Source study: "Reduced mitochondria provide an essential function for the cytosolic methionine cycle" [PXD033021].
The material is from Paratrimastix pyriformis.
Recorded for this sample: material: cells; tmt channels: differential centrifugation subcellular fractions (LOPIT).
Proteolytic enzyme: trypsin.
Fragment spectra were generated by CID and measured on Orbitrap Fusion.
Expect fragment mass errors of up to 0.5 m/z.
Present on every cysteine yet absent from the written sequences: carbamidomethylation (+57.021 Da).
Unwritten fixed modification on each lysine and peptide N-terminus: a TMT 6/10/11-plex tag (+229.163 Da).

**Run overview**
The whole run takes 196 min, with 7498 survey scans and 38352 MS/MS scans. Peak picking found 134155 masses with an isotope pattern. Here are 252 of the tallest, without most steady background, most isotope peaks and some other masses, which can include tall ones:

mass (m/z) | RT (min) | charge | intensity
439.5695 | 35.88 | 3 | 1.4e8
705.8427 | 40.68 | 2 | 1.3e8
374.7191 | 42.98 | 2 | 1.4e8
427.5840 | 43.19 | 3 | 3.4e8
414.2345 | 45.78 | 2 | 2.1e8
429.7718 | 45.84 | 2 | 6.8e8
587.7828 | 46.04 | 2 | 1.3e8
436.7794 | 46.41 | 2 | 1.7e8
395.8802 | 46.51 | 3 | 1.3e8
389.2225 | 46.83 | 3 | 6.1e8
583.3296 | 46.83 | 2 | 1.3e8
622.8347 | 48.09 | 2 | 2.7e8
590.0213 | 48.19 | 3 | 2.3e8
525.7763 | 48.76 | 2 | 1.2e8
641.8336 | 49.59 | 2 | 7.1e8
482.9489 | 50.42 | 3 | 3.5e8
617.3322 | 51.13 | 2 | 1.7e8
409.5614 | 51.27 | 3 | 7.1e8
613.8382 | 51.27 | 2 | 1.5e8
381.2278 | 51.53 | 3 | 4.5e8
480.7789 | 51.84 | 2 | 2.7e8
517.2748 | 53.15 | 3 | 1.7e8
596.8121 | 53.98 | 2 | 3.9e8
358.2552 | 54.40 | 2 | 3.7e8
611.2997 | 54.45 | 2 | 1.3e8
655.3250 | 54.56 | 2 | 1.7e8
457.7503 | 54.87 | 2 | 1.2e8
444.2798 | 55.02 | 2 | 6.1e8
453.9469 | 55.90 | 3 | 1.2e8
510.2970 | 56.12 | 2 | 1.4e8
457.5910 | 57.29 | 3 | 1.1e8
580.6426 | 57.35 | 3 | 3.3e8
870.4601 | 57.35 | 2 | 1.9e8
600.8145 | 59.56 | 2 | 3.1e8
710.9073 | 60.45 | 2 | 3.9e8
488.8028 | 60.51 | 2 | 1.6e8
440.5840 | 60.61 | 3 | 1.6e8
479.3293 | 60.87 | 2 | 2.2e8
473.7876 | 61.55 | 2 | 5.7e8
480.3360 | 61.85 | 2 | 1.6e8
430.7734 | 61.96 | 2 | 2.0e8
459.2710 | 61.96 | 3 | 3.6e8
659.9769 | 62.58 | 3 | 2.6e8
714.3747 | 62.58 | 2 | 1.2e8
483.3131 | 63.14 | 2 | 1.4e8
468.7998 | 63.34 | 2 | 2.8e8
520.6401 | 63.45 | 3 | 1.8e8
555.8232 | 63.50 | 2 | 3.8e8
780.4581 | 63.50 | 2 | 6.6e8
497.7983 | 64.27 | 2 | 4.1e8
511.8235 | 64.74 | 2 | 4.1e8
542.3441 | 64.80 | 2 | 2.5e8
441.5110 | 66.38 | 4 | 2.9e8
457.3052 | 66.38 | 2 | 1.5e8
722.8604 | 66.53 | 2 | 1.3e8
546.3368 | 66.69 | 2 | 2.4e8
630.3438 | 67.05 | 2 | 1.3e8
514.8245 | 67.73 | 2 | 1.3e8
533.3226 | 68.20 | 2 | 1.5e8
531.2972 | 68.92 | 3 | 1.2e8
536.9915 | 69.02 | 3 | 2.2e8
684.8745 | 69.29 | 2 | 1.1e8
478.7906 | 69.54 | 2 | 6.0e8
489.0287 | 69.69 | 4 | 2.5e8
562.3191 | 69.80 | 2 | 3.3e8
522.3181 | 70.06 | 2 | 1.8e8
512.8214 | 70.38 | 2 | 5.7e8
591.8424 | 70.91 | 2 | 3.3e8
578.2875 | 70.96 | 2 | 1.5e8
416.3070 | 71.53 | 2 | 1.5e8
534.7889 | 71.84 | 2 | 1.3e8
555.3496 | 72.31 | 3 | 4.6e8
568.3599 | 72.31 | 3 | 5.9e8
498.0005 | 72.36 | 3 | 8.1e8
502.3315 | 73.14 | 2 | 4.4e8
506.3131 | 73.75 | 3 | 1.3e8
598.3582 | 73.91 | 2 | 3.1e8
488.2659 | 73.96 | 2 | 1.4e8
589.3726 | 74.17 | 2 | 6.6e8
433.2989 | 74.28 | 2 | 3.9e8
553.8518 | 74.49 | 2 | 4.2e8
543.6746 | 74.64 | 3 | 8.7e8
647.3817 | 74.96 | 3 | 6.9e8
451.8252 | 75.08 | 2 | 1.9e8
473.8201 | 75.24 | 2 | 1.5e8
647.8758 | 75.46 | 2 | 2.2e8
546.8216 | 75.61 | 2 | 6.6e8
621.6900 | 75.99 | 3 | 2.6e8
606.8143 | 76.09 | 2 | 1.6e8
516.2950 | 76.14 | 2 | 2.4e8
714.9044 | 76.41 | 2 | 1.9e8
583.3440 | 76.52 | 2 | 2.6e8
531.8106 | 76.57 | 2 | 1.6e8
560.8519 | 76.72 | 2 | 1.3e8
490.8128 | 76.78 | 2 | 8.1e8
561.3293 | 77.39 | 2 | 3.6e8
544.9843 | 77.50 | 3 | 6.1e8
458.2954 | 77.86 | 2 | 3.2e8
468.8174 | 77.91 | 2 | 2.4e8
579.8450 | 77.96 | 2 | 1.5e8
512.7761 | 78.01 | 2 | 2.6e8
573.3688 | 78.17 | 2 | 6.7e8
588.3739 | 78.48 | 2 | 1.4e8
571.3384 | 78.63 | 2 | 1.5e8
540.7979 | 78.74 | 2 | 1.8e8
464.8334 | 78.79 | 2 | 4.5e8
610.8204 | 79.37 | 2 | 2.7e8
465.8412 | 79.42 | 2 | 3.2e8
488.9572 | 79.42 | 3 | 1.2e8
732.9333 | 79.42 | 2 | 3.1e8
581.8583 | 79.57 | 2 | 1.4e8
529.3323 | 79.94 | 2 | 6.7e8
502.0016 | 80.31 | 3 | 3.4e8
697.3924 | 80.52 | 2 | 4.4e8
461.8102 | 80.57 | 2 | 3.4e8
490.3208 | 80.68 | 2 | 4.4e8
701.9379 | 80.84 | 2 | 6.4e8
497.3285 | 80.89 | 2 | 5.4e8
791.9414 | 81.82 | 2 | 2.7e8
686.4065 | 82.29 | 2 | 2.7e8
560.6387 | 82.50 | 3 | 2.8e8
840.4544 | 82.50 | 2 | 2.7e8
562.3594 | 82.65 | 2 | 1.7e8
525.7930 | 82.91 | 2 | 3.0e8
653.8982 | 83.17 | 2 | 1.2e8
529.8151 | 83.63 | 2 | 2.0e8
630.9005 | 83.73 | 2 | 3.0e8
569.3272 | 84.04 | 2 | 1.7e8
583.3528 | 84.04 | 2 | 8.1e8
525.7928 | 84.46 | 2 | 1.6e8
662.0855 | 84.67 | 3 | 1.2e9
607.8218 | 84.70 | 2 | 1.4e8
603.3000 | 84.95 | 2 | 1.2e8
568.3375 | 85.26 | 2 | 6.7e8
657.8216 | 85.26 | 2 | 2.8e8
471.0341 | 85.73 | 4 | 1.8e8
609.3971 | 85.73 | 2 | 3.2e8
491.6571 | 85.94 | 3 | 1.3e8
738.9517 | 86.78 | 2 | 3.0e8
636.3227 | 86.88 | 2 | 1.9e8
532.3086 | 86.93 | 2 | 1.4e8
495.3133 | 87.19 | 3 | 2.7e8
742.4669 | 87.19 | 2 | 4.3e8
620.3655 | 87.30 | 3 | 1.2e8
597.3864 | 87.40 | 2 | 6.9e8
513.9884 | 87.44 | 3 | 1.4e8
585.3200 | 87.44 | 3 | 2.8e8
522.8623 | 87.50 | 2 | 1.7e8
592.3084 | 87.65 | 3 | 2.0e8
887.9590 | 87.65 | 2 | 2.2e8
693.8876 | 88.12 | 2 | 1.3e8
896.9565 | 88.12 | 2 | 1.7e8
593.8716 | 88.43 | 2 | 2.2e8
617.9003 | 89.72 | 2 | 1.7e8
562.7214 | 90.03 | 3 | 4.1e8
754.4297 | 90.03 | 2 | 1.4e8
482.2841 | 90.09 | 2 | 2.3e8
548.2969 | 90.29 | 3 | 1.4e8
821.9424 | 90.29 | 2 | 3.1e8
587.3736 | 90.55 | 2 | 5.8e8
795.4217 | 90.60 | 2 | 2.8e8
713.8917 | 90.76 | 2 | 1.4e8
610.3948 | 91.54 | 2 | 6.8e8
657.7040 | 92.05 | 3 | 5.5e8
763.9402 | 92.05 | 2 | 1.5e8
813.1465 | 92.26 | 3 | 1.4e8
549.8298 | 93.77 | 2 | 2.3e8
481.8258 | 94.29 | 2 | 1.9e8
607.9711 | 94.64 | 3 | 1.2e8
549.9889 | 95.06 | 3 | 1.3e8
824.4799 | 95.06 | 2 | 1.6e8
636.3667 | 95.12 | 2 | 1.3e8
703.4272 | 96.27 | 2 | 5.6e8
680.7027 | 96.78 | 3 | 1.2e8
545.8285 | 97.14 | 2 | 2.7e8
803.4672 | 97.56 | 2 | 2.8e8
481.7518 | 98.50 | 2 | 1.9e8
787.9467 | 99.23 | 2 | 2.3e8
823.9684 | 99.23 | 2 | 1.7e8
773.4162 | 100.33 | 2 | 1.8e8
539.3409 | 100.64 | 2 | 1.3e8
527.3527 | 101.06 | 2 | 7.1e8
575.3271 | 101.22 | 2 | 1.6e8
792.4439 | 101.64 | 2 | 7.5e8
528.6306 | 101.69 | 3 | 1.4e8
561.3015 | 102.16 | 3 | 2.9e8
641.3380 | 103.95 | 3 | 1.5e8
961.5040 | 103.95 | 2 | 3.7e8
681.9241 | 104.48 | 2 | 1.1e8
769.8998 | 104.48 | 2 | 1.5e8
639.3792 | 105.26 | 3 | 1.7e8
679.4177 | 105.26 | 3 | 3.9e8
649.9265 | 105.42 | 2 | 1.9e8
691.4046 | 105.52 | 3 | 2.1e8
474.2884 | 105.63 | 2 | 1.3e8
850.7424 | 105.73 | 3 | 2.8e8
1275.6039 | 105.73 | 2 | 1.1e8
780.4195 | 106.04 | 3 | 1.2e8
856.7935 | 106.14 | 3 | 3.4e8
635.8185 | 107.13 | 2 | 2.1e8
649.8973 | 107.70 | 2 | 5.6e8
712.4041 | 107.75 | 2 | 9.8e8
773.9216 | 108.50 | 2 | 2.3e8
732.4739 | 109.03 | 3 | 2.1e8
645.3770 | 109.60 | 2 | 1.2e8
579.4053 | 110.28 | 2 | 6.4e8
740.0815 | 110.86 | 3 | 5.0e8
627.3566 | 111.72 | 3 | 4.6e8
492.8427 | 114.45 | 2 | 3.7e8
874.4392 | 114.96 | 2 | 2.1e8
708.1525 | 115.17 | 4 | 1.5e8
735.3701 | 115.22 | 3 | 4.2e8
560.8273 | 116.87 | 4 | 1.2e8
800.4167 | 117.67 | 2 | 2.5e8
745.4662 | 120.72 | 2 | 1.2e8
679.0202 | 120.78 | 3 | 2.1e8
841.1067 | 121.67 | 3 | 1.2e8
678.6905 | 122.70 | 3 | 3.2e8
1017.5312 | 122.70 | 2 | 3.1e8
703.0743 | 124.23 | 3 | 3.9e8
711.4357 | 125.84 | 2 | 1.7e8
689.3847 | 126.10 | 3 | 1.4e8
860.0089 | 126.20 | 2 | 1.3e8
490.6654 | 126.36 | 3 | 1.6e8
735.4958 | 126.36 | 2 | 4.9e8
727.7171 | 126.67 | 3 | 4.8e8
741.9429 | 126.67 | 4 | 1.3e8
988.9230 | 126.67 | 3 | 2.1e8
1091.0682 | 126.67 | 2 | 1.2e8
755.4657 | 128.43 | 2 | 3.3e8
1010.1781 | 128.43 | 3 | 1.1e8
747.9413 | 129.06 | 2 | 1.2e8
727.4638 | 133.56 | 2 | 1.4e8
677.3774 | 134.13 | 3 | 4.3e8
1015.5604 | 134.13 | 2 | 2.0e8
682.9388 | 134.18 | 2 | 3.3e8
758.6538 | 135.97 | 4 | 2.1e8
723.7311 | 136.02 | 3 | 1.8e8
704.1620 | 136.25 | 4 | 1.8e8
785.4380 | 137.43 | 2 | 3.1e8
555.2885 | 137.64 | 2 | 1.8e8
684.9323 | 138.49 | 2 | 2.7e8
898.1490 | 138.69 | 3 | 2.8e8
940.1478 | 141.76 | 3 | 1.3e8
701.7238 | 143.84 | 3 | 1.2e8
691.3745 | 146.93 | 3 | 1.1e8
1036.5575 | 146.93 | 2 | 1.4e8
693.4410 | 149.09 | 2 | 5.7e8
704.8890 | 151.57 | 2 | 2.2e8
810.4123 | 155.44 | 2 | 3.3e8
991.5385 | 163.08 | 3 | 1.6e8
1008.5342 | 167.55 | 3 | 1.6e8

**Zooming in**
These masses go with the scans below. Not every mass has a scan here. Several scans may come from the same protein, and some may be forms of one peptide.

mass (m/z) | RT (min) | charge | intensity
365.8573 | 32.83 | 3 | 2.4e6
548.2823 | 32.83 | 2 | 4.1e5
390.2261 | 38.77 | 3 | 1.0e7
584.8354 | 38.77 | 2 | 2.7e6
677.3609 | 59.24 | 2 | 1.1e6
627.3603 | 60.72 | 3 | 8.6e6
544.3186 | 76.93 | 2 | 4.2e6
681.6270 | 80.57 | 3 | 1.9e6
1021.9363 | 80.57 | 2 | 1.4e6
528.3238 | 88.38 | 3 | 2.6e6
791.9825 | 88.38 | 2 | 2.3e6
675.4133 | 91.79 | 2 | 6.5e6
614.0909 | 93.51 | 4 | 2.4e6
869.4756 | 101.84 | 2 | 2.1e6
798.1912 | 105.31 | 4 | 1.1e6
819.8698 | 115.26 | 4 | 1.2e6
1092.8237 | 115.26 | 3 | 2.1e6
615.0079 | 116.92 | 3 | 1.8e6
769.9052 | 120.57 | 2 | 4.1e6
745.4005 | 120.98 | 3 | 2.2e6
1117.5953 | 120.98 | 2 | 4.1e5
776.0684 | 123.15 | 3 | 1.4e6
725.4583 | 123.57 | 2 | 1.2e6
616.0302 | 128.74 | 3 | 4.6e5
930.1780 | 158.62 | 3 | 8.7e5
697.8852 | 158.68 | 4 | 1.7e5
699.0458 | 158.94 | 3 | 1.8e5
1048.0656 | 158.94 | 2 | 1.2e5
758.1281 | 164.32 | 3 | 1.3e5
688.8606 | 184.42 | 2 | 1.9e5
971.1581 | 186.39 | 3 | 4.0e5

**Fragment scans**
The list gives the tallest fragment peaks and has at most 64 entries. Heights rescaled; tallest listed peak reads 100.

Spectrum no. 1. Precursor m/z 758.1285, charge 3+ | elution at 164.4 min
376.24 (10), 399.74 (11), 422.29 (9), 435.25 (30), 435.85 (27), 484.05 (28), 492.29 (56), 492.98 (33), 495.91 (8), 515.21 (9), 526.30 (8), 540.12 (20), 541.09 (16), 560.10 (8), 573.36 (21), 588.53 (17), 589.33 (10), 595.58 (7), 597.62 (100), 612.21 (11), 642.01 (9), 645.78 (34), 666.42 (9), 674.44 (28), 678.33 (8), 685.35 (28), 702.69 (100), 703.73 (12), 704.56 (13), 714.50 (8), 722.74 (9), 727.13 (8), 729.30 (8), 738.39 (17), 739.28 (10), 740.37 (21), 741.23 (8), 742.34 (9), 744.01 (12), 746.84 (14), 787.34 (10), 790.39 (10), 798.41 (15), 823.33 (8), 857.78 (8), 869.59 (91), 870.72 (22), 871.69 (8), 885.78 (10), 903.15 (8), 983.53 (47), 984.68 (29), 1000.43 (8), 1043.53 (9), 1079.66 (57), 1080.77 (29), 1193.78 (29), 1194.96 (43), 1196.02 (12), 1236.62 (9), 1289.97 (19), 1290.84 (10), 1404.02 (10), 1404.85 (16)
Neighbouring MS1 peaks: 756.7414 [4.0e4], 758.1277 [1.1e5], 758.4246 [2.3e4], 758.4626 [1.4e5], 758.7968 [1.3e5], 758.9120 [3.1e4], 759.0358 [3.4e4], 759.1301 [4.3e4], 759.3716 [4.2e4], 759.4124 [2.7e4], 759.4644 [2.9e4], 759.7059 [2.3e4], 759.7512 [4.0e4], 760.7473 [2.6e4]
Peak identities: 573.36: y5; 674.44: y6 +T; 983.53: y9 +PVL; 492.29: y9^2+; 1193.78: y11 +PL; 597.62: y11^2+; 1404.02: y13 +PL; 702.69: y13^2+; 798.41: b5; 869.59: b6 +A; 1079.66: b8 +PL; 1289.97: b10 +PL; 645.78: b10^2+; 1000.43: b17^2+; 870.72: b6 13C; 984.68: y9 13C; 1080.77: b8 13C; 1290.84: b10 13C
Suggested sequence: VVEQIAPLPLPVLTPAMVR
Reliability: probable, 90%

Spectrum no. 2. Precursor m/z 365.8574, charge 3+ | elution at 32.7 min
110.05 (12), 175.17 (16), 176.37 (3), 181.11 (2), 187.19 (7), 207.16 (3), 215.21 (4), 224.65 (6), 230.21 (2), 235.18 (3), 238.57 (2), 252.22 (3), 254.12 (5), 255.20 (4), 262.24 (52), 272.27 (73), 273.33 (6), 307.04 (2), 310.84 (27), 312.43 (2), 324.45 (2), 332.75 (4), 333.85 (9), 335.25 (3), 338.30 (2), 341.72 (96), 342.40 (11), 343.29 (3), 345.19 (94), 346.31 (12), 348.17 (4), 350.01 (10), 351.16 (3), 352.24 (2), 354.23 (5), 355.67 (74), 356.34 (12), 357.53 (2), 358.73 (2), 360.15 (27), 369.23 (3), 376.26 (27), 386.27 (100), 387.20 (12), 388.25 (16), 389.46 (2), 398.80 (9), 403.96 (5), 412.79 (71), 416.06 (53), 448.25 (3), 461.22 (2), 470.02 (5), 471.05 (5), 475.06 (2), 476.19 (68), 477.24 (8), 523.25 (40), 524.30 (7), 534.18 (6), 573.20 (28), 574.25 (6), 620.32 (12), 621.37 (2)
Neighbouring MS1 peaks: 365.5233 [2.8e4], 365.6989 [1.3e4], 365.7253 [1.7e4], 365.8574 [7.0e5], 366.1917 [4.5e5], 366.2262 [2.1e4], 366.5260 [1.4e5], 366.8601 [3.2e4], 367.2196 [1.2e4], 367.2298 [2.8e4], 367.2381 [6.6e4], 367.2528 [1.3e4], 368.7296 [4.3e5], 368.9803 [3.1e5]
Peak identities: 175.17: y1 +R; 272.27: y2 +P; 386.27: y3 +N; 523.25: y4 +H; 262.24: y4^2+; 620.32: y5 +P; 310.84: y5^2+; 376.26: y6^2+ +M; 345.19: b1 +D; 476.19: b2 +M; 573.20: b3 +P; 355.67: b4^2+ +H; 412.79: b5^2+ +N; 461.22: b6^2+ +P; 448.25: a2; 360.15: p-H2O^3+; 110.05: immonium H; 387.20: y3 13C; 477.24: b2 13C; 524.30: y4 13C; 574.25: b3 13C; 621.37: y5 13C
Suggested sequence: DMPHNPR
Reliability: secure, 99%

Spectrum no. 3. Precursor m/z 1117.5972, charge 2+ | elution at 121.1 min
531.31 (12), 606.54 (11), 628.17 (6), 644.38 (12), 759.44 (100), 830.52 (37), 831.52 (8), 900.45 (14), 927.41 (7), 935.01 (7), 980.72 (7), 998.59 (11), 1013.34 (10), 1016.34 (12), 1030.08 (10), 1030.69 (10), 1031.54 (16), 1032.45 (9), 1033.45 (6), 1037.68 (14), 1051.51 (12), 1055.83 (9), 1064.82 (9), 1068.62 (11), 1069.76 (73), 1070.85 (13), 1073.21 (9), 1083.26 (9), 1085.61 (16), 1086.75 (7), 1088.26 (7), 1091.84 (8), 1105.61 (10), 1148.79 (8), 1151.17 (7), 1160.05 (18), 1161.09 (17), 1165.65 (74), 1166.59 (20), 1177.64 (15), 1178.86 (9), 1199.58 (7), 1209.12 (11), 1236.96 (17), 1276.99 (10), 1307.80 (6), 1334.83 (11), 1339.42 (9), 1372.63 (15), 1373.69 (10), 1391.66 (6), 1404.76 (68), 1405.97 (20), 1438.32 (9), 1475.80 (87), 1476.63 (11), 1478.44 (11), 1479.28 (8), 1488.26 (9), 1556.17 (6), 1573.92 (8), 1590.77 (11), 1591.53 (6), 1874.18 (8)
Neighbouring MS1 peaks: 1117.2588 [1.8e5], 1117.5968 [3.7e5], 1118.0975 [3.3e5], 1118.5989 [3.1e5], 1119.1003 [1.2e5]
Peak identities: 900.45: y8; 1068.62: y10 +PA; 1165.65: y11 +P; 1307.80: y13 +AA; 1404.76: y14 +P; 1475.80: y15 +A; 1590.77: y16 +D; 1874.18: y19 +GLL; 531.31: b3 +MGL; 644.38: b4 +L; 759.44: b5 +D; 830.52: b6 +A; 927.41: b7 +P; 998.59: b8 +A; 1069.76: b9 +A; 1334.83: b12 +PPA; 1573.92: b15 +PAA; 980.72: b8-H2O; 1051.51: y10-NH3 or b9-H2O; 831.52: b6 13C; 1070.85: b9 13C; 1476.63: y15 13C
Suggested sequence: MGLLDAPAAPPAPAAPYPER
Reliability: secure, 99%

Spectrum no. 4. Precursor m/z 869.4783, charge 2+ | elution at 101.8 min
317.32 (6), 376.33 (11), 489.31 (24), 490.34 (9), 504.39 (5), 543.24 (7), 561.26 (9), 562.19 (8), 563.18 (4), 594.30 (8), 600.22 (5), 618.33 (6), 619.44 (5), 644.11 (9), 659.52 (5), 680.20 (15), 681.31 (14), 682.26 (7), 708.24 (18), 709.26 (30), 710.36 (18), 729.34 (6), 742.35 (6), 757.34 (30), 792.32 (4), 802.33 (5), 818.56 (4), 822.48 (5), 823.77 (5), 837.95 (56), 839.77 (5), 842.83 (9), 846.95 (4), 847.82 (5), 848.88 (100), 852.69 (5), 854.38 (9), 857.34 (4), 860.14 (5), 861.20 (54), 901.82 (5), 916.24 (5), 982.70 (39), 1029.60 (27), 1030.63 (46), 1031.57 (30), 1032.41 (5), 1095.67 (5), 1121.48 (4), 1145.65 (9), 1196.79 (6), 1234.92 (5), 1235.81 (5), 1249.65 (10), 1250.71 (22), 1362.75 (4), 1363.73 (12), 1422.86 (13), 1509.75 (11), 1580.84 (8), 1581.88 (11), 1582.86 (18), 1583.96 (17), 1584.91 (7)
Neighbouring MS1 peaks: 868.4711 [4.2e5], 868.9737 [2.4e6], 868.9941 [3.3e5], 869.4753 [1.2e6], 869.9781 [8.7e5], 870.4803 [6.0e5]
Peak identities: -
Suggested sequence: unassigned

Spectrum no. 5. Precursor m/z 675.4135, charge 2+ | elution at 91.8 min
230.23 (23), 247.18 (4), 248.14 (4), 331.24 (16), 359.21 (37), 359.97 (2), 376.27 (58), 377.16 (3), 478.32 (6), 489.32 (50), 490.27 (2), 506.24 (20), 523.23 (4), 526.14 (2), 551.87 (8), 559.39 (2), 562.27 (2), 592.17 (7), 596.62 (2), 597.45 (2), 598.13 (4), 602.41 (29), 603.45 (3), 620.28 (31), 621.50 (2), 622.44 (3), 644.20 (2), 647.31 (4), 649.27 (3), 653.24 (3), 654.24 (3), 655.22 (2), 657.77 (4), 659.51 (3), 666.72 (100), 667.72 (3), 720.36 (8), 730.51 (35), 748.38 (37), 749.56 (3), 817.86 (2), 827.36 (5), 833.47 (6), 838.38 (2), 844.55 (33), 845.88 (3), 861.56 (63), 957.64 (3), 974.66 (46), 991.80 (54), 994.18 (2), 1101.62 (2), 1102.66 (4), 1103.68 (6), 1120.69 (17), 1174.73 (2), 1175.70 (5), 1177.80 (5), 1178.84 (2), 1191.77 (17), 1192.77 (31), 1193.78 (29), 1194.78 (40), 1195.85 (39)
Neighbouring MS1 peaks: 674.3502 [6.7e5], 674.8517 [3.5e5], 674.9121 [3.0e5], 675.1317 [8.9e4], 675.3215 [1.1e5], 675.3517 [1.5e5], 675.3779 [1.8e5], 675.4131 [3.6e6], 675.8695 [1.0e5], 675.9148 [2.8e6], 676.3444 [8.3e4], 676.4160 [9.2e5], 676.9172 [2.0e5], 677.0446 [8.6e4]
Peak identities: 376.27: y1 +K; 489.32: y2 +I; 602.41: y3 +I; 730.51: y5 +GA; 844.55: y6 +N; 991.80: y7 +F; 359.21: b1 +E; 506.24: b2 +F; 620.28: b3 +N; 748.38: b5 +GA; 861.56: b6 +I; 974.66: b7 +I; 957.64: b7-NH3; 331.24: a1; 478.32: a2; 720.36: a5; 833.47: a6; 666.72: p-H2O^2+; 377.16: y1 13C; 490.27: y2 13C; 603.45: y3 13C; 749.56: b5 13C
Suggested sequence: EFNGAIIK
Reliability: secure, 99%

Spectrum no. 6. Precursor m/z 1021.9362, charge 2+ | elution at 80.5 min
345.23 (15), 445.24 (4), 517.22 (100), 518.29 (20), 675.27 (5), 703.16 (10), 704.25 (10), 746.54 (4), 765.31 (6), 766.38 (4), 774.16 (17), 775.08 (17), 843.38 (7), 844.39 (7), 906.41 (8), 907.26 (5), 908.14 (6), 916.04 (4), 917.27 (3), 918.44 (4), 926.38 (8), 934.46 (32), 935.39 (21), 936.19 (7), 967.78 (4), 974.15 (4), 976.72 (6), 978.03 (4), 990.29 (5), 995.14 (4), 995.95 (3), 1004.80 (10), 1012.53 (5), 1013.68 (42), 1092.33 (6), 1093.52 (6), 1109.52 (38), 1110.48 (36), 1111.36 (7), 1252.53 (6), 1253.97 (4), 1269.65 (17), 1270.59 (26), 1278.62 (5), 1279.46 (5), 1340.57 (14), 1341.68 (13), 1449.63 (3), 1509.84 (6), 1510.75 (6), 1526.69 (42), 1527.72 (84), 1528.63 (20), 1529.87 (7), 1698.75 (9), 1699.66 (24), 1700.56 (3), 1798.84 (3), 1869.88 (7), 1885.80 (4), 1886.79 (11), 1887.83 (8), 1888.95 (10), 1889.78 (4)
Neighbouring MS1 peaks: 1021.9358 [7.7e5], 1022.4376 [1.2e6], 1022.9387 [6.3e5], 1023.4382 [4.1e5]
Peak identities: 765.31: y7; 1012.53: y9 +SC; 1109.52: y10 +P; 1269.65: y11 +C; 1340.57: y12 +A; 1526.69: y13 +W; 1698.75: y15 +GD; 345.23: b1 +D; 517.22: b3 +GD; 703.16: b4 +W; 934.46: b6 +AC; 1278.62: b9 +PSC; 1449.63: b11 +GN; 1252.53: y11-NH3; 675.27: a4; 746.54: a5; 906.41: a6; 518.29: b3 13C; 766.38: y7 13C; 935.39: b6 13C; 1279.46: b9 13C; 1341.68: y12 13C
Suggested sequence: DGDWACPSCGNSNFAR
Reliability: secure, 99%

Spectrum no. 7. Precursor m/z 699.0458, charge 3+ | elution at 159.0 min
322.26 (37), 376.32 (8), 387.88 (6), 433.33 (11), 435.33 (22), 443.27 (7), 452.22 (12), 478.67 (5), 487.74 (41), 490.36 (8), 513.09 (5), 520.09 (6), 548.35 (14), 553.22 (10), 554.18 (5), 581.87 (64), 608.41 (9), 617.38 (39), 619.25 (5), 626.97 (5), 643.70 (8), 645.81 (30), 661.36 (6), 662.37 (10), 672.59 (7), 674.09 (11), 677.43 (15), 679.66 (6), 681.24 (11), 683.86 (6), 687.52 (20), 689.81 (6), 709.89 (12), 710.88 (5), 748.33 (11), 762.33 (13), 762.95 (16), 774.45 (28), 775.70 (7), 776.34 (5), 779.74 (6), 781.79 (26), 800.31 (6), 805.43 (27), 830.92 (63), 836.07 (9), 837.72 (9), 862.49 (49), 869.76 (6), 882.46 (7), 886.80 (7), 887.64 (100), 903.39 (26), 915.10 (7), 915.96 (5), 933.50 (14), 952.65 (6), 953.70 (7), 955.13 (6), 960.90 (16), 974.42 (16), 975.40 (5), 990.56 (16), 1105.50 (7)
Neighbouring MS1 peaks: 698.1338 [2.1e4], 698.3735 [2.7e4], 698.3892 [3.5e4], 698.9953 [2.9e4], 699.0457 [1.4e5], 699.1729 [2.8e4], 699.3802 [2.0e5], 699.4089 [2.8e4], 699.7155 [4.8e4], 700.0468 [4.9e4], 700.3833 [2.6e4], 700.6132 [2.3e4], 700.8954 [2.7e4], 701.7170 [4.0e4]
Peak identities: 322.26: y2 +FR; 435.33: y3 +L; 548.35: y4 +L; 677.43: y5 +E; 748.33: y6 +A; 805.43: y7 +G; 862.49: y8 +G; 933.50: y9 +A; 990.56: y10 +G; 774.45: b5; 903.39: b6 +E; 974.42: b7 +A; 1105.50: b8 +M; 581.87: b9^2+ +G; 617.38: b10^2+ +A; 645.81: b11^2+ +G; 709.89: b13^2+ +GA; 830.92: b15^2+ +EL; 887.64: b16^2+ +L; 960.90: b17^2+ +F; 608.41: b10-H2O^2+; 975.40: b7 13C
Suggested sequence: AFVNLEAMGAGGAELLFR
Reliability: secure, 99%

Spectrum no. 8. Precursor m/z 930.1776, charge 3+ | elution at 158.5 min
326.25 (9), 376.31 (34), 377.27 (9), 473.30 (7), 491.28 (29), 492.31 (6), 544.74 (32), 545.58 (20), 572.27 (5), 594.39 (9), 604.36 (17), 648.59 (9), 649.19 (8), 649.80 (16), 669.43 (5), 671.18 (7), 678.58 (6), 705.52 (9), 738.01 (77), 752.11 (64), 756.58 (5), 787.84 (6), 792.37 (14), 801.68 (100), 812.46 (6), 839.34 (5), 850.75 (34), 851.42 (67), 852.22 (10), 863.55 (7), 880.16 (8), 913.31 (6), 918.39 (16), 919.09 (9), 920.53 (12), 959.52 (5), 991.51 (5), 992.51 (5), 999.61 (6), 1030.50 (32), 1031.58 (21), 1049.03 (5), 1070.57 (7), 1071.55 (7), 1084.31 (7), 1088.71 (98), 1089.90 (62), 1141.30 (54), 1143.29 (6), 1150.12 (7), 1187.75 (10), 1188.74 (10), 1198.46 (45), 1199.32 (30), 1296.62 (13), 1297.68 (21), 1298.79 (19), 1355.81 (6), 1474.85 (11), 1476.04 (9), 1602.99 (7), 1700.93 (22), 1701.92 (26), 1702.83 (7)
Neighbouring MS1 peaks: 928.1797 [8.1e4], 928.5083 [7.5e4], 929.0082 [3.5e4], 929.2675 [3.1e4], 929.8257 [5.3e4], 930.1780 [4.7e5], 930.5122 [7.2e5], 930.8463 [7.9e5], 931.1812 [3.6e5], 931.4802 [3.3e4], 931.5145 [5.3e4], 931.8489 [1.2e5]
Peak identities: 376.31: y1 +K; 491.28: y2 +D; 604.36: y3 +L; 705.52: y4 +T; 792.37: y5 +S; 863.55: y6 +A; 920.53: y7 +G; 991.51: y8 +A; 1088.71: y9 +P; 544.74: y9^2+; 1187.75: y10 +V; 594.39: y10^2+; 880.16: y15^2+; 812.46: b6; 959.52: b7 +F; 1030.50: b8 +A; 1355.81: b11 +PLD; 678.58: b11^2+; 752.11: b12^2+ +F; 801.68: b13^2+ +V; 1700.93: b14 +V; 851.42: b14^2+; 473.30: y2-H2O; 1070.57: y9-H2O; 669.43: b11-H2O^2+; 377.27: y1 13C; 492.31: y2 13C; 1031.58: b8 13C; 1089.90: y9 13C; 1188.74: y10 13C; 1701.92: b14 13C
Suggested sequence: TPPADTFAPLDFVVPAGASTLDK
Reliability: secure, 99%

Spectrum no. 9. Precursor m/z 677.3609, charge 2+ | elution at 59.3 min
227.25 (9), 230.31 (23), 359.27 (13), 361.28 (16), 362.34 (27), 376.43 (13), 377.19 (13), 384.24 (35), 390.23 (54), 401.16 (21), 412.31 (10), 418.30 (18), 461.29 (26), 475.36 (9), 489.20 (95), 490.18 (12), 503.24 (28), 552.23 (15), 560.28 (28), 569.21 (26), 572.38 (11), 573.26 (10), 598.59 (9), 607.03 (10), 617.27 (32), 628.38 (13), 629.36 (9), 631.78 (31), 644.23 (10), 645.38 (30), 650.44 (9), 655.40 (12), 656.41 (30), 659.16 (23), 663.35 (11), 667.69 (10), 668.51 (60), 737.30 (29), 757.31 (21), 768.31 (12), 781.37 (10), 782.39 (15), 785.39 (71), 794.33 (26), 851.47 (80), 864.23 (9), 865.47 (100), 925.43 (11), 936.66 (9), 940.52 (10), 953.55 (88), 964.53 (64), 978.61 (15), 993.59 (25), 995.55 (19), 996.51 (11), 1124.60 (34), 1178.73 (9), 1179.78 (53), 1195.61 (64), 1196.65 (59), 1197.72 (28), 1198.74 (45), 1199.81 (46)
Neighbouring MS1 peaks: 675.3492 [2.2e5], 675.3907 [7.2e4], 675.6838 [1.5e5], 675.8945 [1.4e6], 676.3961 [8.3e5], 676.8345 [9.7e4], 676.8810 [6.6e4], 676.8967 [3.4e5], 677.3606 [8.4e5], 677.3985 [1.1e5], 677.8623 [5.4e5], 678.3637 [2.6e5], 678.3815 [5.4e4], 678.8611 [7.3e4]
Peak identities: 401.16: y3 +PER; 569.21: y5 +PA; 737.30: y7 +PA; 794.33: y8 +G; 851.47: y9 +G; 964.53: y10 +L; 390.23: b1 +C; 503.24: b2 +L; 560.28: b3 +G; 617.27: b4 +G; 785.39: b6 +PA; 953.55: b8 +PA; 1179.78: b10 +PE; 552.23: y5-NH3; 362.34: a1; 475.36: a2; 668.51: p-H2O^2+
Suggested sequence: CLGGPAPAPER
Reliability: secure, 99%

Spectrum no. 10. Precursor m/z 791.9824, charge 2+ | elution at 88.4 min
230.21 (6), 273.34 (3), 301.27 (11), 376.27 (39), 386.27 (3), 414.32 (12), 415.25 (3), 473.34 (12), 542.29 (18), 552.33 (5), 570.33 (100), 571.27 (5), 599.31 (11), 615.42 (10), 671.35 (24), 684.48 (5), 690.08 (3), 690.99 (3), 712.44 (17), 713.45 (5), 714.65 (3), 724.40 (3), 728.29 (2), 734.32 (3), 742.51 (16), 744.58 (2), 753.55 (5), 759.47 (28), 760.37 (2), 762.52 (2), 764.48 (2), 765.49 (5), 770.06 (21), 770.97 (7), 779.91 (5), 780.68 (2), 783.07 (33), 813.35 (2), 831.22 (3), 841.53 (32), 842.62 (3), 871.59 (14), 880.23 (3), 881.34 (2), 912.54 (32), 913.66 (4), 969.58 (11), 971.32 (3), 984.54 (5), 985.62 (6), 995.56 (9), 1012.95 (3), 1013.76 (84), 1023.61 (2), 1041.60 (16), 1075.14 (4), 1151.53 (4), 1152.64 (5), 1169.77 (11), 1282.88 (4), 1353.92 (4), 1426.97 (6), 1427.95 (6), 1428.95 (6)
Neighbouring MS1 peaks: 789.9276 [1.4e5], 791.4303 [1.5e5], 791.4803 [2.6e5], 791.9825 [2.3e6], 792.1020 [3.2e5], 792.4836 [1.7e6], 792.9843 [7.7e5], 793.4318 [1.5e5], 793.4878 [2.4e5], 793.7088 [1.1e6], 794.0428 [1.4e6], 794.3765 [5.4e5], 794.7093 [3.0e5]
Peak identities: 376.27: y1 +K; 473.34: y2 +P; 570.33: y3 +P; 671.35: y4 +T; 742.51: y5 +A; 871.59: y6 +E; 984.54: y7 +L; 1041.60: y8 +G; 1169.77: y9 +Q; 1282.88: y10 +I; 301.27: b1 +A; 414.32: b2 +I; 542.29: b3 +Q; 599.31: b4 +G; 712.44: b5 +L; 841.53: b6 +E; 912.54: b7 +A; 1013.76: b8 +T; 552.33: y3-H2O; 724.40: y5-H2O; 1023.61: y8-H2O; 1152.64: y9-NH3; 995.56: b8-H2O; 273.34: a1; 386.27: a2; 684.48: a5; 985.62: a8; 783.07: p-H2O^2+; 415.25: b2 13C; 571.27: y3 13C; 713.45: b5 13C; 842.62: b6 13C; 913.66: b7 13C
Suggested sequence: AIQGLEATPPK
Reliability: secure, 99%

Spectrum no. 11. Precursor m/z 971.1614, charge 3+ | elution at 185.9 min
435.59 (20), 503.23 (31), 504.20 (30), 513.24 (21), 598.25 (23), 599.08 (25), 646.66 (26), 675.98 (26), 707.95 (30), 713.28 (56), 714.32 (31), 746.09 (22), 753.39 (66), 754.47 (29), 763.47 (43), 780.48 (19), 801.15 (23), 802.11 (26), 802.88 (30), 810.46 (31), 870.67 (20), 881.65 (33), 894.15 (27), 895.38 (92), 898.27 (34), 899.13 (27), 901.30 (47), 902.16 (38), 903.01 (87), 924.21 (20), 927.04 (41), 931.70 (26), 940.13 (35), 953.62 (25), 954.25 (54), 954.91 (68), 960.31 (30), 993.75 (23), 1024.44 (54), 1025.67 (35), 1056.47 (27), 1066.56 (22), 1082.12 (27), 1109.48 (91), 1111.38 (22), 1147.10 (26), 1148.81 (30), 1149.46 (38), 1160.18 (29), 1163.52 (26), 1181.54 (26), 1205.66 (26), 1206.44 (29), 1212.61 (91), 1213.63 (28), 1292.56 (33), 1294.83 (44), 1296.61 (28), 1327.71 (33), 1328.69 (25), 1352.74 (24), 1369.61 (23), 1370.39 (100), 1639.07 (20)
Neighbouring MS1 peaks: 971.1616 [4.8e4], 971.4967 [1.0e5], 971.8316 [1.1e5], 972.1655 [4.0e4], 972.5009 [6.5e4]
Peak identities: 503.23: y4; 763.47: b5; 1109.48: b9; 1206.44: b10 +P; 753.39: b13^2+ +IDA; 924.21: b16^2+ +IID; 1056.47: b18^2+ +YT; 1148.81: b20^2+ +NA; 1369.61: b24^2+; 598.25: y5-H2O; 1163.52: y10-NH3; 801.15: b14-H2O^2+ or y7
Suggested sequence: ADYALMAGSPIDAIIDYTNAIEQAR
Reliability: probable, 90%

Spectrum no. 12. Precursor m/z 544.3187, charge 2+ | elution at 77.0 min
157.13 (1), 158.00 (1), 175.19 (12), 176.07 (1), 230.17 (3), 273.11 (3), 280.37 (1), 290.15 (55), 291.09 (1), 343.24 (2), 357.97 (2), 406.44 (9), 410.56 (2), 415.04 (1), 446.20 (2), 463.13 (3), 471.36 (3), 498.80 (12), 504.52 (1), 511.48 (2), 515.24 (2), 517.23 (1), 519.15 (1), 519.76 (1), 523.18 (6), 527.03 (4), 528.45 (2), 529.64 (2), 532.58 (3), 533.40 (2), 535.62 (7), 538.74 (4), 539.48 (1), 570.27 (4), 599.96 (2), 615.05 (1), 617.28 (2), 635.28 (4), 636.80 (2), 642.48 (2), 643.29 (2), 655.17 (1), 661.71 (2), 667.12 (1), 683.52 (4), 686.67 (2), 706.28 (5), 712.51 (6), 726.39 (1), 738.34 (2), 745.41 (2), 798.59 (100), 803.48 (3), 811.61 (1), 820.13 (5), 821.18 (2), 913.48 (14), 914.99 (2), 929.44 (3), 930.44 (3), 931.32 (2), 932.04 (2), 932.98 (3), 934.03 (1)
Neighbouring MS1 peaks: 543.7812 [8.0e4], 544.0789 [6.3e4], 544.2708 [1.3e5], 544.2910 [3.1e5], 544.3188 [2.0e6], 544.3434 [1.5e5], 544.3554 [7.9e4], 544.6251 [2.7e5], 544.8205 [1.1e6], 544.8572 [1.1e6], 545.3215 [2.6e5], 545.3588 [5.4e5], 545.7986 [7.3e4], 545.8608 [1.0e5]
Peak identities: 175.19: y1 +R; 290.15: y2 +D; 343.24: b1 +L; 471.36: b2 +Q; 683.52: b4 +VI; 798.59: b5 +D; 913.48: b6 +D; 273.11: y2-NH3
Suggested sequence: LQVIDDR
Reliability: favoured, 80%

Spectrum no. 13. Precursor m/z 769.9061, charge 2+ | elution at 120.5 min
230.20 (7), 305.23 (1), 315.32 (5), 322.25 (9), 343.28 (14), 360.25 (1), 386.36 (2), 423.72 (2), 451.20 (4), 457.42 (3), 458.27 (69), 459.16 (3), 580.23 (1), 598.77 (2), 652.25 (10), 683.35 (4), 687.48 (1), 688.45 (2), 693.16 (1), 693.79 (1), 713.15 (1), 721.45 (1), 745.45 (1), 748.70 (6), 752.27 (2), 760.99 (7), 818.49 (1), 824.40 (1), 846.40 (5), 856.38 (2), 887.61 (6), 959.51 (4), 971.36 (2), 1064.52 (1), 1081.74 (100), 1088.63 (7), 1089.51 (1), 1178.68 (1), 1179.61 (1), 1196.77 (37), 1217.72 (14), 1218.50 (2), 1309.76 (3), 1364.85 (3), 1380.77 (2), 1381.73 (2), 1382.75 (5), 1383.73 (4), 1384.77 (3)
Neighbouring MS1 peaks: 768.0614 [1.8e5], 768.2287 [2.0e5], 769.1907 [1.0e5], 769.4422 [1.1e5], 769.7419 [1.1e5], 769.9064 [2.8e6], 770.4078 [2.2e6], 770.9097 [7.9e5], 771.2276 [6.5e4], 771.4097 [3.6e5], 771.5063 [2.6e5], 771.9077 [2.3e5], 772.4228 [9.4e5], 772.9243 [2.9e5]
Peak identities: 322.25: y2 +FR; 451.20: y3 +E; 1081.74: y8; 1196.77: y9 +D; 343.28: b1 +L; 458.27: b2 +D; 683.35: b4 +PQ; 846.40: b5 +Y; 959.51: b6 +L; 1088.63: b7 +E; 1217.72: b8 +E; 1364.85: b9 +F; 315.32: a1; 760.99: p-H2O^2+; 459.16: b2 13C; 1089.51: b7 13C
Suggested sequence: LDPQYLEEFR
Reliability: secure, 99%

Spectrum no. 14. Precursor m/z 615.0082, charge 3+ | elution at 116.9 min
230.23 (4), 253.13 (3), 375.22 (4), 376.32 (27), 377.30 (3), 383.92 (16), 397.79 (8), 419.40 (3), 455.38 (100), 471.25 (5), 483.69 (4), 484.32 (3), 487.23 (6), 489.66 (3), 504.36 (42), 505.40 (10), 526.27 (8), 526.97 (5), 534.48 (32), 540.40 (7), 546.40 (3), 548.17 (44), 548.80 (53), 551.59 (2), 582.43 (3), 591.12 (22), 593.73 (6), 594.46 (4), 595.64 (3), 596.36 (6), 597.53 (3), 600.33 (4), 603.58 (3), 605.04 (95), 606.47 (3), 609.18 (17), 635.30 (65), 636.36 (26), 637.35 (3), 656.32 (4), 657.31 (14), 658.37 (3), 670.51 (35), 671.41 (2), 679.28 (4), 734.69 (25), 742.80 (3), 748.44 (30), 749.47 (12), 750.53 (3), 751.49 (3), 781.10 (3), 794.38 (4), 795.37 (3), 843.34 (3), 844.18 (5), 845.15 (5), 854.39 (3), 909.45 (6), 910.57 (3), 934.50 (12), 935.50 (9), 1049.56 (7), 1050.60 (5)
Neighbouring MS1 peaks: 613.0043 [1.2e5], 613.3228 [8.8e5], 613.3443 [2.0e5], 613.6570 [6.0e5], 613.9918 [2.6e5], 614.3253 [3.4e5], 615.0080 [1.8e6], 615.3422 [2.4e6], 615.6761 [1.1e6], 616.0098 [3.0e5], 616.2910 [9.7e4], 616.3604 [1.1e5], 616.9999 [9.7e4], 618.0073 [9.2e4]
Peak identities: 376.32: y1 +K; 504.36: y2 +Q; 635.30: y3 +M; 748.44: y4 +L; 934.50: y5 +W; 1049.56: y6 +D; 471.25: b3 +GLA; 657.31: b4 +W; 794.38: b5 +H; 397.79: b5^2+; 909.45: b6 +D; 455.38: b6^2+; 548.17: b7^2+ +W; 605.04: b8^2+ +L; 670.51: b9^2+ +M; 734.69: b10^2+ +Q; 609.18: p-H2O^3+; 377.30: y1 13C; 505.40: y2 13C; 636.36: y3 13C; 658.37: b4 13C; 749.47: y4 13C; 910.57: b6 13C; 935.50: y5 13C; 1050.60: y6 13C
Suggested sequence: GLAWHDWLMQK
Reliability: secure, 99%

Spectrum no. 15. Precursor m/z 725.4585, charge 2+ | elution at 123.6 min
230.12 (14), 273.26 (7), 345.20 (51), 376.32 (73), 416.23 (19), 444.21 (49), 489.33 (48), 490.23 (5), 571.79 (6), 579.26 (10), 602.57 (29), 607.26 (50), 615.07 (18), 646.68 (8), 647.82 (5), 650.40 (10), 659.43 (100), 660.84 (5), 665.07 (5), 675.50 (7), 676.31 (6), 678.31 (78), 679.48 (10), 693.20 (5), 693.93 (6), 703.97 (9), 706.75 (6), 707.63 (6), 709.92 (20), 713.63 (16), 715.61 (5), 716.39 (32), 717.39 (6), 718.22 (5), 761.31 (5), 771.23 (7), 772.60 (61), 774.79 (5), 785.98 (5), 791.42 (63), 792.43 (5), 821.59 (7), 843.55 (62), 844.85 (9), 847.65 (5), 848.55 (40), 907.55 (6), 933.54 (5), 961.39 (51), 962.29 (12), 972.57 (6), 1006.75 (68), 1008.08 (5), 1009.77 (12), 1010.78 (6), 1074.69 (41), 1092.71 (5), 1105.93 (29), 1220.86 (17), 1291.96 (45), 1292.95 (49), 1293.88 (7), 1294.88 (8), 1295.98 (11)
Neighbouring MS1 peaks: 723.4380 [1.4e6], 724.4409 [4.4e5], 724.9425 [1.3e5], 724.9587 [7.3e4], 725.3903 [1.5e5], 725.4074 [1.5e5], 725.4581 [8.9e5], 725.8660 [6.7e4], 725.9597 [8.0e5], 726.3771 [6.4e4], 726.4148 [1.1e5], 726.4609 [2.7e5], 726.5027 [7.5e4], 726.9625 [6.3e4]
Peak identities: 376.32: y1 +K; 489.33: y2 +I; 602.57: y3 +L; 659.43: y4 +G; 772.60: y5 +L; 843.55: y6 +A; 1006.75: y7 +Y; 1105.93: y8 +V; 345.20: b1 +D; 444.21: b2 +V; 607.26: b3 +Y; 678.31: b4 +A; 791.42: b5 +L; 848.55: b6 +G; 961.39: b7 +L; 1074.69: b8 +I; 416.23: a2; 579.26: a3; 650.40: a4; 933.54: a7; 716.39: p-H2O^2+; 490.23: y2 13C; 679.48: b4 13C; 792.43: b5 13C; 962.29: b7 13C
Suggested sequence: DVYALGLIK
Reliability: secure, 99%

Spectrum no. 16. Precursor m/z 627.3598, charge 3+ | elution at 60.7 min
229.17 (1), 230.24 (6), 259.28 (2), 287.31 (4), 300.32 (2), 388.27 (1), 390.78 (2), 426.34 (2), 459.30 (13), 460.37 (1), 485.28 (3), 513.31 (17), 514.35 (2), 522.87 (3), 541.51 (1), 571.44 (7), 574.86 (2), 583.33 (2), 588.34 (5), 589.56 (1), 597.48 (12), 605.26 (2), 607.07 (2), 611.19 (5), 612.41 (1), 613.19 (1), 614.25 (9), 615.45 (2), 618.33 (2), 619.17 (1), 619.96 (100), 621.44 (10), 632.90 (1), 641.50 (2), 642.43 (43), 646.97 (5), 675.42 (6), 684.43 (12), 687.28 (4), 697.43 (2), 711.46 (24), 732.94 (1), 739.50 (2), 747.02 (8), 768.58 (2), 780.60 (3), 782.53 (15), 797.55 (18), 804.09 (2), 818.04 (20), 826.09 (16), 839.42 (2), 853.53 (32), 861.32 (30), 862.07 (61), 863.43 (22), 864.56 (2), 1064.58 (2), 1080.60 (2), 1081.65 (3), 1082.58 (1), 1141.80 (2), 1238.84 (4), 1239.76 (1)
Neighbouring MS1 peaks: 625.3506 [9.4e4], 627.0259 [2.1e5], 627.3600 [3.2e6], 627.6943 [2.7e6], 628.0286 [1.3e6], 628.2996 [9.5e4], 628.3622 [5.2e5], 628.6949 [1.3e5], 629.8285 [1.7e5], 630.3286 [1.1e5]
Peak identities: 459.30: y5; 230.24: y5^2+; 588.34: y6 +E; 687.28: y7 +V; 522.87: y8^2+ +K; 1238.84: y10 +PP; 619.96: y10^2+; 684.43: y11^2+ +E; 797.55: y13^2+ +PE; 287.31: b1 +G; 513.31: b3 +PE; 642.43: b4 +E; 597.48: b7^2+ +PPK; 646.97: b8^2+ +V; 747.02: b10^2+ +EA; 782.53: b11^2+ +A; 818.04: b12^2+ +A; 853.53: b13^2+ +A; 675.42: y11-H2O^2+; 485.28: a3; 711.46: b9^2+ or a5; 621.44: p-H2O^3+; 460.37: y5 13C; 514.35: b3 13C; 1239.76: y10 13C
Suggested sequence: GPEEPPKVEAAAAR
Reliability: secure, 99%

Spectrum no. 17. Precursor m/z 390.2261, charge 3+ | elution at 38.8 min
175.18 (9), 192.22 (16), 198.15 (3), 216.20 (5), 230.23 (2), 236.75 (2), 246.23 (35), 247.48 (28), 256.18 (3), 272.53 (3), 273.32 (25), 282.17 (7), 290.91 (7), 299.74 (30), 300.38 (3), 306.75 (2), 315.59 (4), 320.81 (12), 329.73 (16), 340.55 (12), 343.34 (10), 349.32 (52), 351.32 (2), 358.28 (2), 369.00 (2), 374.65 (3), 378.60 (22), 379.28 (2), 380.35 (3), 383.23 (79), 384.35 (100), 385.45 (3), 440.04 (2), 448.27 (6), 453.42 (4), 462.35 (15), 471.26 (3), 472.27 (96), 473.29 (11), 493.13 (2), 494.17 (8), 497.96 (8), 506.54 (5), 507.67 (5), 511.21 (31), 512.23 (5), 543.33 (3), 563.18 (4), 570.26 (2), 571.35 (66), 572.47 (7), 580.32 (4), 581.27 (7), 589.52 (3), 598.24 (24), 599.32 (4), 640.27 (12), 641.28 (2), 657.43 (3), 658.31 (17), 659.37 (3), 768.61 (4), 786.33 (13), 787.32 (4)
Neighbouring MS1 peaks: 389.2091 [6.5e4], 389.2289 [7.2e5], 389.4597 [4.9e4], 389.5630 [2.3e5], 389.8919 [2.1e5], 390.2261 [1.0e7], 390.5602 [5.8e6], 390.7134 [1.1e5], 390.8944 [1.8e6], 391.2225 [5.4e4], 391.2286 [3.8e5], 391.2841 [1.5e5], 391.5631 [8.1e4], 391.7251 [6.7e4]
Peak identities: 175.18: y1 +R; 246.23: y2 +A; 383.23: y3 +H; 192.22: y3^2+; 511.21: y4 +Q; 256.18: y4^2+; 598.24: y5 +S; 299.74: y5^2+; 349.32: y6^2+ +V; 343.34: b1 +I; 472.27: b2 +E; 571.35: b3 +V; 658.31: b4 +S; 329.73: b4^2+; 786.33: b5 +Q; 462.35: b6^2+ +H; 497.96: b7^2+ +A; 320.81: b4-H2O^2+; 543.33: a3; 384.35: p-H2O^3+; 473.29: b2 13C; 512.23: y4 13C; 572.47: b3 13C; 599.32: y5 13C; 659.37: b4 13C; 787.32: b5 13C
Suggested sequence: IEVSQHAR
Reliability: secure, 99%

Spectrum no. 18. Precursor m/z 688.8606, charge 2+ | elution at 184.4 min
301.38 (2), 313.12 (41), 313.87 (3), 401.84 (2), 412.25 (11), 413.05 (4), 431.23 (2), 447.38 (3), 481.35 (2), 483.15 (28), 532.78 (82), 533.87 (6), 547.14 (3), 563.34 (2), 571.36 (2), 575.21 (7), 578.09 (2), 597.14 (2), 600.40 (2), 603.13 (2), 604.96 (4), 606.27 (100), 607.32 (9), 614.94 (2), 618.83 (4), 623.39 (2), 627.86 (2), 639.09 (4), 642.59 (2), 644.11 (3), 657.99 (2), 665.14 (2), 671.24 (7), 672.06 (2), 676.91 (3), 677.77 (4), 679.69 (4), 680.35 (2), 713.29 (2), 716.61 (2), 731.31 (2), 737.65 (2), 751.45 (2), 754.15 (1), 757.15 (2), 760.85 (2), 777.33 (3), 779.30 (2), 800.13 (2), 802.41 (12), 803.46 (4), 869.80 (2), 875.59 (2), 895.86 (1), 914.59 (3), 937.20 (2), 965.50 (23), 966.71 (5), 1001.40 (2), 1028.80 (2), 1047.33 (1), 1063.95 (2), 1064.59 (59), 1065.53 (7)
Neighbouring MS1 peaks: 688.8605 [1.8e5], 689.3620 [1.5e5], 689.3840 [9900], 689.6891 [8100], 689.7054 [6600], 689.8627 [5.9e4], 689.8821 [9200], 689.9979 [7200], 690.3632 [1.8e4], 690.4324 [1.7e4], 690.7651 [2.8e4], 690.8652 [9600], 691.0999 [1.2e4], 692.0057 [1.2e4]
Peak identities: 313.12: y2 +FF; 575.21: y4 +YV; 777.33: y6 +MA; 802.41: b6; 965.50: b7 +Y; 1064.59: b8 +V; 713.29: b5-H2O; 412.25: y3 or b2-H2O; 803.46: b6 13C; 1065.53: b8 13C
Suggested sequence: AEGIMAYVFF
Reliability: secure, 99%

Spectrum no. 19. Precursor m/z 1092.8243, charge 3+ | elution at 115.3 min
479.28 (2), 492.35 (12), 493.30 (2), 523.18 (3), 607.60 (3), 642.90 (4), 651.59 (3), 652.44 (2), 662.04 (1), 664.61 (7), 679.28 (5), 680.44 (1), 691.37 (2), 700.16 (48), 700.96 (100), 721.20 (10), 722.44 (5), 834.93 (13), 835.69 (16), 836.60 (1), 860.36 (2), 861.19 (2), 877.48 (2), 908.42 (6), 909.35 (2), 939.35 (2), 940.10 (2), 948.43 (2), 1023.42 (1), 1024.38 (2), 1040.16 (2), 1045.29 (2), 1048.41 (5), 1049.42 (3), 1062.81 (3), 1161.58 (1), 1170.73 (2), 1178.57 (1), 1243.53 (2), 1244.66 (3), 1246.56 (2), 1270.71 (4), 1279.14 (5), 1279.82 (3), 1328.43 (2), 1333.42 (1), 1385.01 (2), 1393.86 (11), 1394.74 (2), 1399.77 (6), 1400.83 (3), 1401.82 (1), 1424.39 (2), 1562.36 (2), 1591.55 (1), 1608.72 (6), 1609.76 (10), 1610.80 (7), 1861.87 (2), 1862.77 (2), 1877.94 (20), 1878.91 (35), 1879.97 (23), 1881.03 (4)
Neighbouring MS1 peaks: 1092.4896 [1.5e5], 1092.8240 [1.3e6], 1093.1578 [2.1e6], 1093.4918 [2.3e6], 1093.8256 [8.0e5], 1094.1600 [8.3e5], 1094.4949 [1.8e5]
Peak identities: 1048.41: y9; 1608.72: y13; 1877.94: y16 +PGD; 492.35: b2 +FD; 721.20: b5 +GGD; 877.48: b6 +R; 607.60: b10^2+; 642.90: b11^2+ +A; 1399.77: b12 +D; 700.16: b12^2+; 834.93: b15^2+ +PGD; 860.36: b6-NH3; 493.30: b2 13C; 861.19: b6-NH3 13C; 1049.42: y9 13C; 1400.83: b12 13C
Suggested sequence: FDGGDRPPAAADPGDWTCLGCGNNNWAR
Reliability: probable, 90%

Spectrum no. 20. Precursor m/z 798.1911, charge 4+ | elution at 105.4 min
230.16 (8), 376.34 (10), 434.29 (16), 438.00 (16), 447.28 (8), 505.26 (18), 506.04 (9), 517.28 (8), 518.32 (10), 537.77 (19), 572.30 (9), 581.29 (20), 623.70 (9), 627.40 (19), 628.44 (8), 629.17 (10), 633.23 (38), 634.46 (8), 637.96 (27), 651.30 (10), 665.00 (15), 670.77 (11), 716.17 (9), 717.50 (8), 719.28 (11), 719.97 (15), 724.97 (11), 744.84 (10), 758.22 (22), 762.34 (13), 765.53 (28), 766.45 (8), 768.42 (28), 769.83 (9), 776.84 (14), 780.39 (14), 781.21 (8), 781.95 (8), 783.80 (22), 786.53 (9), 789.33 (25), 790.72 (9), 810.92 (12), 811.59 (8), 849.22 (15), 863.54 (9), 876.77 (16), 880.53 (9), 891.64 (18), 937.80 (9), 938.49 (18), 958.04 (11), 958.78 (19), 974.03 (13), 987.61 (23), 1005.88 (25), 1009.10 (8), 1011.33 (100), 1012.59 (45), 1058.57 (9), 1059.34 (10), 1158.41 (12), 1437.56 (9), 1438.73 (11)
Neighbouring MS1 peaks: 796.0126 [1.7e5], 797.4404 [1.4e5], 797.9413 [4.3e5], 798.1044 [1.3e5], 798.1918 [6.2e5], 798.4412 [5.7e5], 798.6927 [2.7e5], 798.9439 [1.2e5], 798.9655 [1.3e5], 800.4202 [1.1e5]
Peak identities: 517.28: y5; 758.22: y7 +LQ; 876.77: y13^2+; 958.04: y14^2+ +Y; 1158.41: y18^2+; 438.00: b4^2+; 537.77: b6^2+ +AE; 581.29: b7^2+ +S; 637.96: b8^2+ +L; 891.64: b17^3+; 627.40: y6-H2O; 633.23: y14-H2O^3+; 717.50: a3; 628.44: y6-H2O 13C
Suggested sequence: SKAEAESLYQSKYEELQITAGR as its M+1 isotope
Reliability: probable, 85%

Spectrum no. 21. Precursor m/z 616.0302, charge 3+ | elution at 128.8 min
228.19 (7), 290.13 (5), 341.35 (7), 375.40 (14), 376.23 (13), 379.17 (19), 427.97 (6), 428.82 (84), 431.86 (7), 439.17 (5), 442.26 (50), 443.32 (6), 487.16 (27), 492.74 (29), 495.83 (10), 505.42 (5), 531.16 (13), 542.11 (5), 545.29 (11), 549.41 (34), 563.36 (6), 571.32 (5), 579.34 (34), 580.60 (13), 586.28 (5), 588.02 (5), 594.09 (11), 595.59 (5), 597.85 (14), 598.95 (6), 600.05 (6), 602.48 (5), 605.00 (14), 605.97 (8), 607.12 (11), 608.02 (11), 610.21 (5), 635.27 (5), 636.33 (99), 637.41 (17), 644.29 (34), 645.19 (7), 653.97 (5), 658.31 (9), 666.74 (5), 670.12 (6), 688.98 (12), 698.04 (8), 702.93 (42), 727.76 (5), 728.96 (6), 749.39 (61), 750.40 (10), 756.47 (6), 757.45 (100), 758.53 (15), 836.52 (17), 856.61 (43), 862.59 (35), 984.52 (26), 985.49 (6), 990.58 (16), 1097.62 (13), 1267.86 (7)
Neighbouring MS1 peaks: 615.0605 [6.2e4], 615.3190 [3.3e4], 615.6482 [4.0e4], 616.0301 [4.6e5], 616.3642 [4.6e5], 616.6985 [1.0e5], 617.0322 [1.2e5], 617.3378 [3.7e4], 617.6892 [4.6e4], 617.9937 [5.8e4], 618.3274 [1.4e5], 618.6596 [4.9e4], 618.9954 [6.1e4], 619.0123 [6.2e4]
Peak identities: 442.26: y4; 579.34: y5 +H; 290.13: y5^2+; 636.33: y6 +G; 749.39: y7 +I; 375.40: y7^2+; 862.59: y8 +L; 431.86: y8^2+; 990.58: y9 +Q; 495.83: y9^2+; 545.29: y10^2+ +V; 658.31: y12^2+ +LL; 531.16: b3 +DAD; 644.29: b4 +L; 757.45: b5 +L; 379.17: b5^2+; 856.61: b6 +V; 428.82: b6^2+; 984.52: b7 +Q; 492.74: b7^2+; 1097.62: b8 +L; 549.41: b8^2+; 1267.86: b10 +IG; 702.93: b11^2+ +H; 836.52: b14^2+ +PAV; 443.32: y4 13C; 637.41: y6 13C; 645.19: b4 13C; 750.40: y7 13C; 758.53: b5 13C; 985.49: b7 13C
Suggested sequence: DADLLVQLIGHPAVR
Reliability: secure, 99%

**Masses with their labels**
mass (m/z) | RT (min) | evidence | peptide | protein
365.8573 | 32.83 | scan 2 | DMPHNPR | Transcription initiation factor TFIID subunit 15 (A0ABQ8ULV8)
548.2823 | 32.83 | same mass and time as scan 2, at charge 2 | DMPHNPR | Transcription initiation factor TFIID subunit 15 (A0ABQ8ULV8)
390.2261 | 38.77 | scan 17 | IEVSQHAR | Large subunit ribosomal protein L37A (A0ABQ9YMS9)
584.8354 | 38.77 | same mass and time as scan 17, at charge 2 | IEVSQHAR | Large subunit ribosomal protein L37A (A0ABQ9YMS9)
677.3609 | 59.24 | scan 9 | CLGGPAPAPER | Vacuolar membrane protease (A0ABQ8UTE9)
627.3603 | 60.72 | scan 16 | GPEEPPKVEAAAAR | Vacuolar membrane protease (A0ABQ8UTE9)
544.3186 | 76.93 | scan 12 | LQVIDDR (uncertain) | Vacuolar membrane protease (A0ABQ8UTE9), if the peptide is right
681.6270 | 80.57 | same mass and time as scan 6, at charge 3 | DGDWACPSCGNSNFAR | Transcription initiation factor TFIID subunit 15 (A0ABQ8ULV8)
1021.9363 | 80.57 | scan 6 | DGDWACPSCGNSNFAR | Transcription initiation factor TFIID subunit 15 (A0ABQ8ULV8)
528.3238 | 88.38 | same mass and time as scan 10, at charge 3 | AIQGLEATPPK | Arp2/3 complex 34 kDa subunit (A0ABQ8UEU1)
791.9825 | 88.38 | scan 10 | AIQGLEATPPK | Arp2/3 complex 34 kDa subunit (A0ABQ8UEU1)
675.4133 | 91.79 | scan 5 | EFNGAIIK | Transcription initiation factor TFIID subunit 15 (A0ABQ8ULV8)
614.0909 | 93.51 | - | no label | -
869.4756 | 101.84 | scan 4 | no label | -
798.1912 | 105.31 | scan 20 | SKAEAESLYQSKYEELQITAGR as its M+1 isotope | KRT1 of Homo sapiens (or a close relative), a contaminant
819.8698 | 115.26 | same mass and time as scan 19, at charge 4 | FDGGDRPPAAADPGDWTCLGCGNNNWAR | Transcription initiation factor TFIID subunit 15 (A0ABQ8ULV8)
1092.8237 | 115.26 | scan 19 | FDGGDRPPAAADPGDWTCLGCGNNNWAR | Transcription initiation factor TFIID subunit 15 (A0ABQ8ULV8)
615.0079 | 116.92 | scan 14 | GLAWHDWLMQK | ADPribosylglycohydrolase superfamily protein (A0ABQ8UP89)
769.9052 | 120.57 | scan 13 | LDPQYLEEFR | ADPribosylglycohydrolase superfamily protein (A0ABQ8UP89)
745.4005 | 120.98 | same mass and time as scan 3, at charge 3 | MGLLDAPAAPPAPAAPYPER | ADPribosylglycohydrolase superfamily protein (A0ABQ8UP89)
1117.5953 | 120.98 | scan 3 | MGLLDAPAAPPAPAAPYPER | ADPribosylglycohydrolase superfamily protein (A0ABQ8UP89)
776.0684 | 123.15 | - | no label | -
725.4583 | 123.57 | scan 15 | DVYALGLIK | Vacuolar membrane protease (A0ABQ8UTE9)
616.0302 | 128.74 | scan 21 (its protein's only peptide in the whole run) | DADLLVQLIGHPAVR | RING-type E3 ubiquitin transferase (A0ABQ8UTV3) (rests on one peptide)
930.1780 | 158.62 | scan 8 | TPPADTFAPLDFVVPAGASTLDK | ADPribosylglycohydrolase superfamily protein (A0ABQ8UP89)
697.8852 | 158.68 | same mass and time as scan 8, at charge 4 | TPPADTFAPLDFVVPAGASTLDK | ADPribosylglycohydrolase superfamily protein (A0ABQ8UP89)
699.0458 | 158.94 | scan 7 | AFVNLEAMGAGGAELLFR | Vacuolar membrane protease (A0ABQ8UTE9)
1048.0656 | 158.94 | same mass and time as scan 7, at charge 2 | AFVNLEAMGAGGAELLFR | Vacuolar membrane protease (A0ABQ8UTE9)
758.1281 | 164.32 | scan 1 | VVEQIAPLPLPVLTPAMVR | Transport protein particle (TRAPP) component (A0ABQ8UJB8)
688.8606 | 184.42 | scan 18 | AEGIMAYVFF | Arp2/3 complex 34 kDa subunit (A0ABQ8UEU1)
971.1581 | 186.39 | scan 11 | ADYALMAGSPIDAIIDYTNAIEQAR | Transport protein particle (TRAPP) component (A0ABQ8UJB8)

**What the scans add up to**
- Scans 1 and 11: 2 peptides of Transport protein particle (TRAPP) component (PAPYR_4871, A0ABQ8UJB8). These scans cover residues 685-709 and 1578-1596 of its 1984 residues.
- Scans 2, 5, 6 and 19: 4 peptides of Transcription initiation factor TFIID subunit 15 (PAPYR_3551, A0ABQ8ULV8). These scans cover residues 78-85, 123-150, 185-200 and 254-260 of its 279 residues.
- Scans 3, 8, 13 and 14: 4 peptides of ADPribosylglycohydrolase superfamily protein (PAPYR_3666, A0ABQ8UP89). These scans cover residues 47-69, 234-243, 323-333 and 341-360 of its 405 residues.
- Scans 7, 9, 15 and 16: 4 peptides of Vacuolar membrane protease (PAPYR_1051, A0ABQ8UTE9). These scans cover residues 201-218, 245-253, 597-610 and 710-720 of its 895 residues. Scan 12 may belong here too.
- Scans 10 and 18: 2 peptides of Arp2/3 complex 34 kDa subunit (PAPYR_7674, A0ABQ8UEU1). These scans cover residues 91-101 and 181-190 of its 267 residues.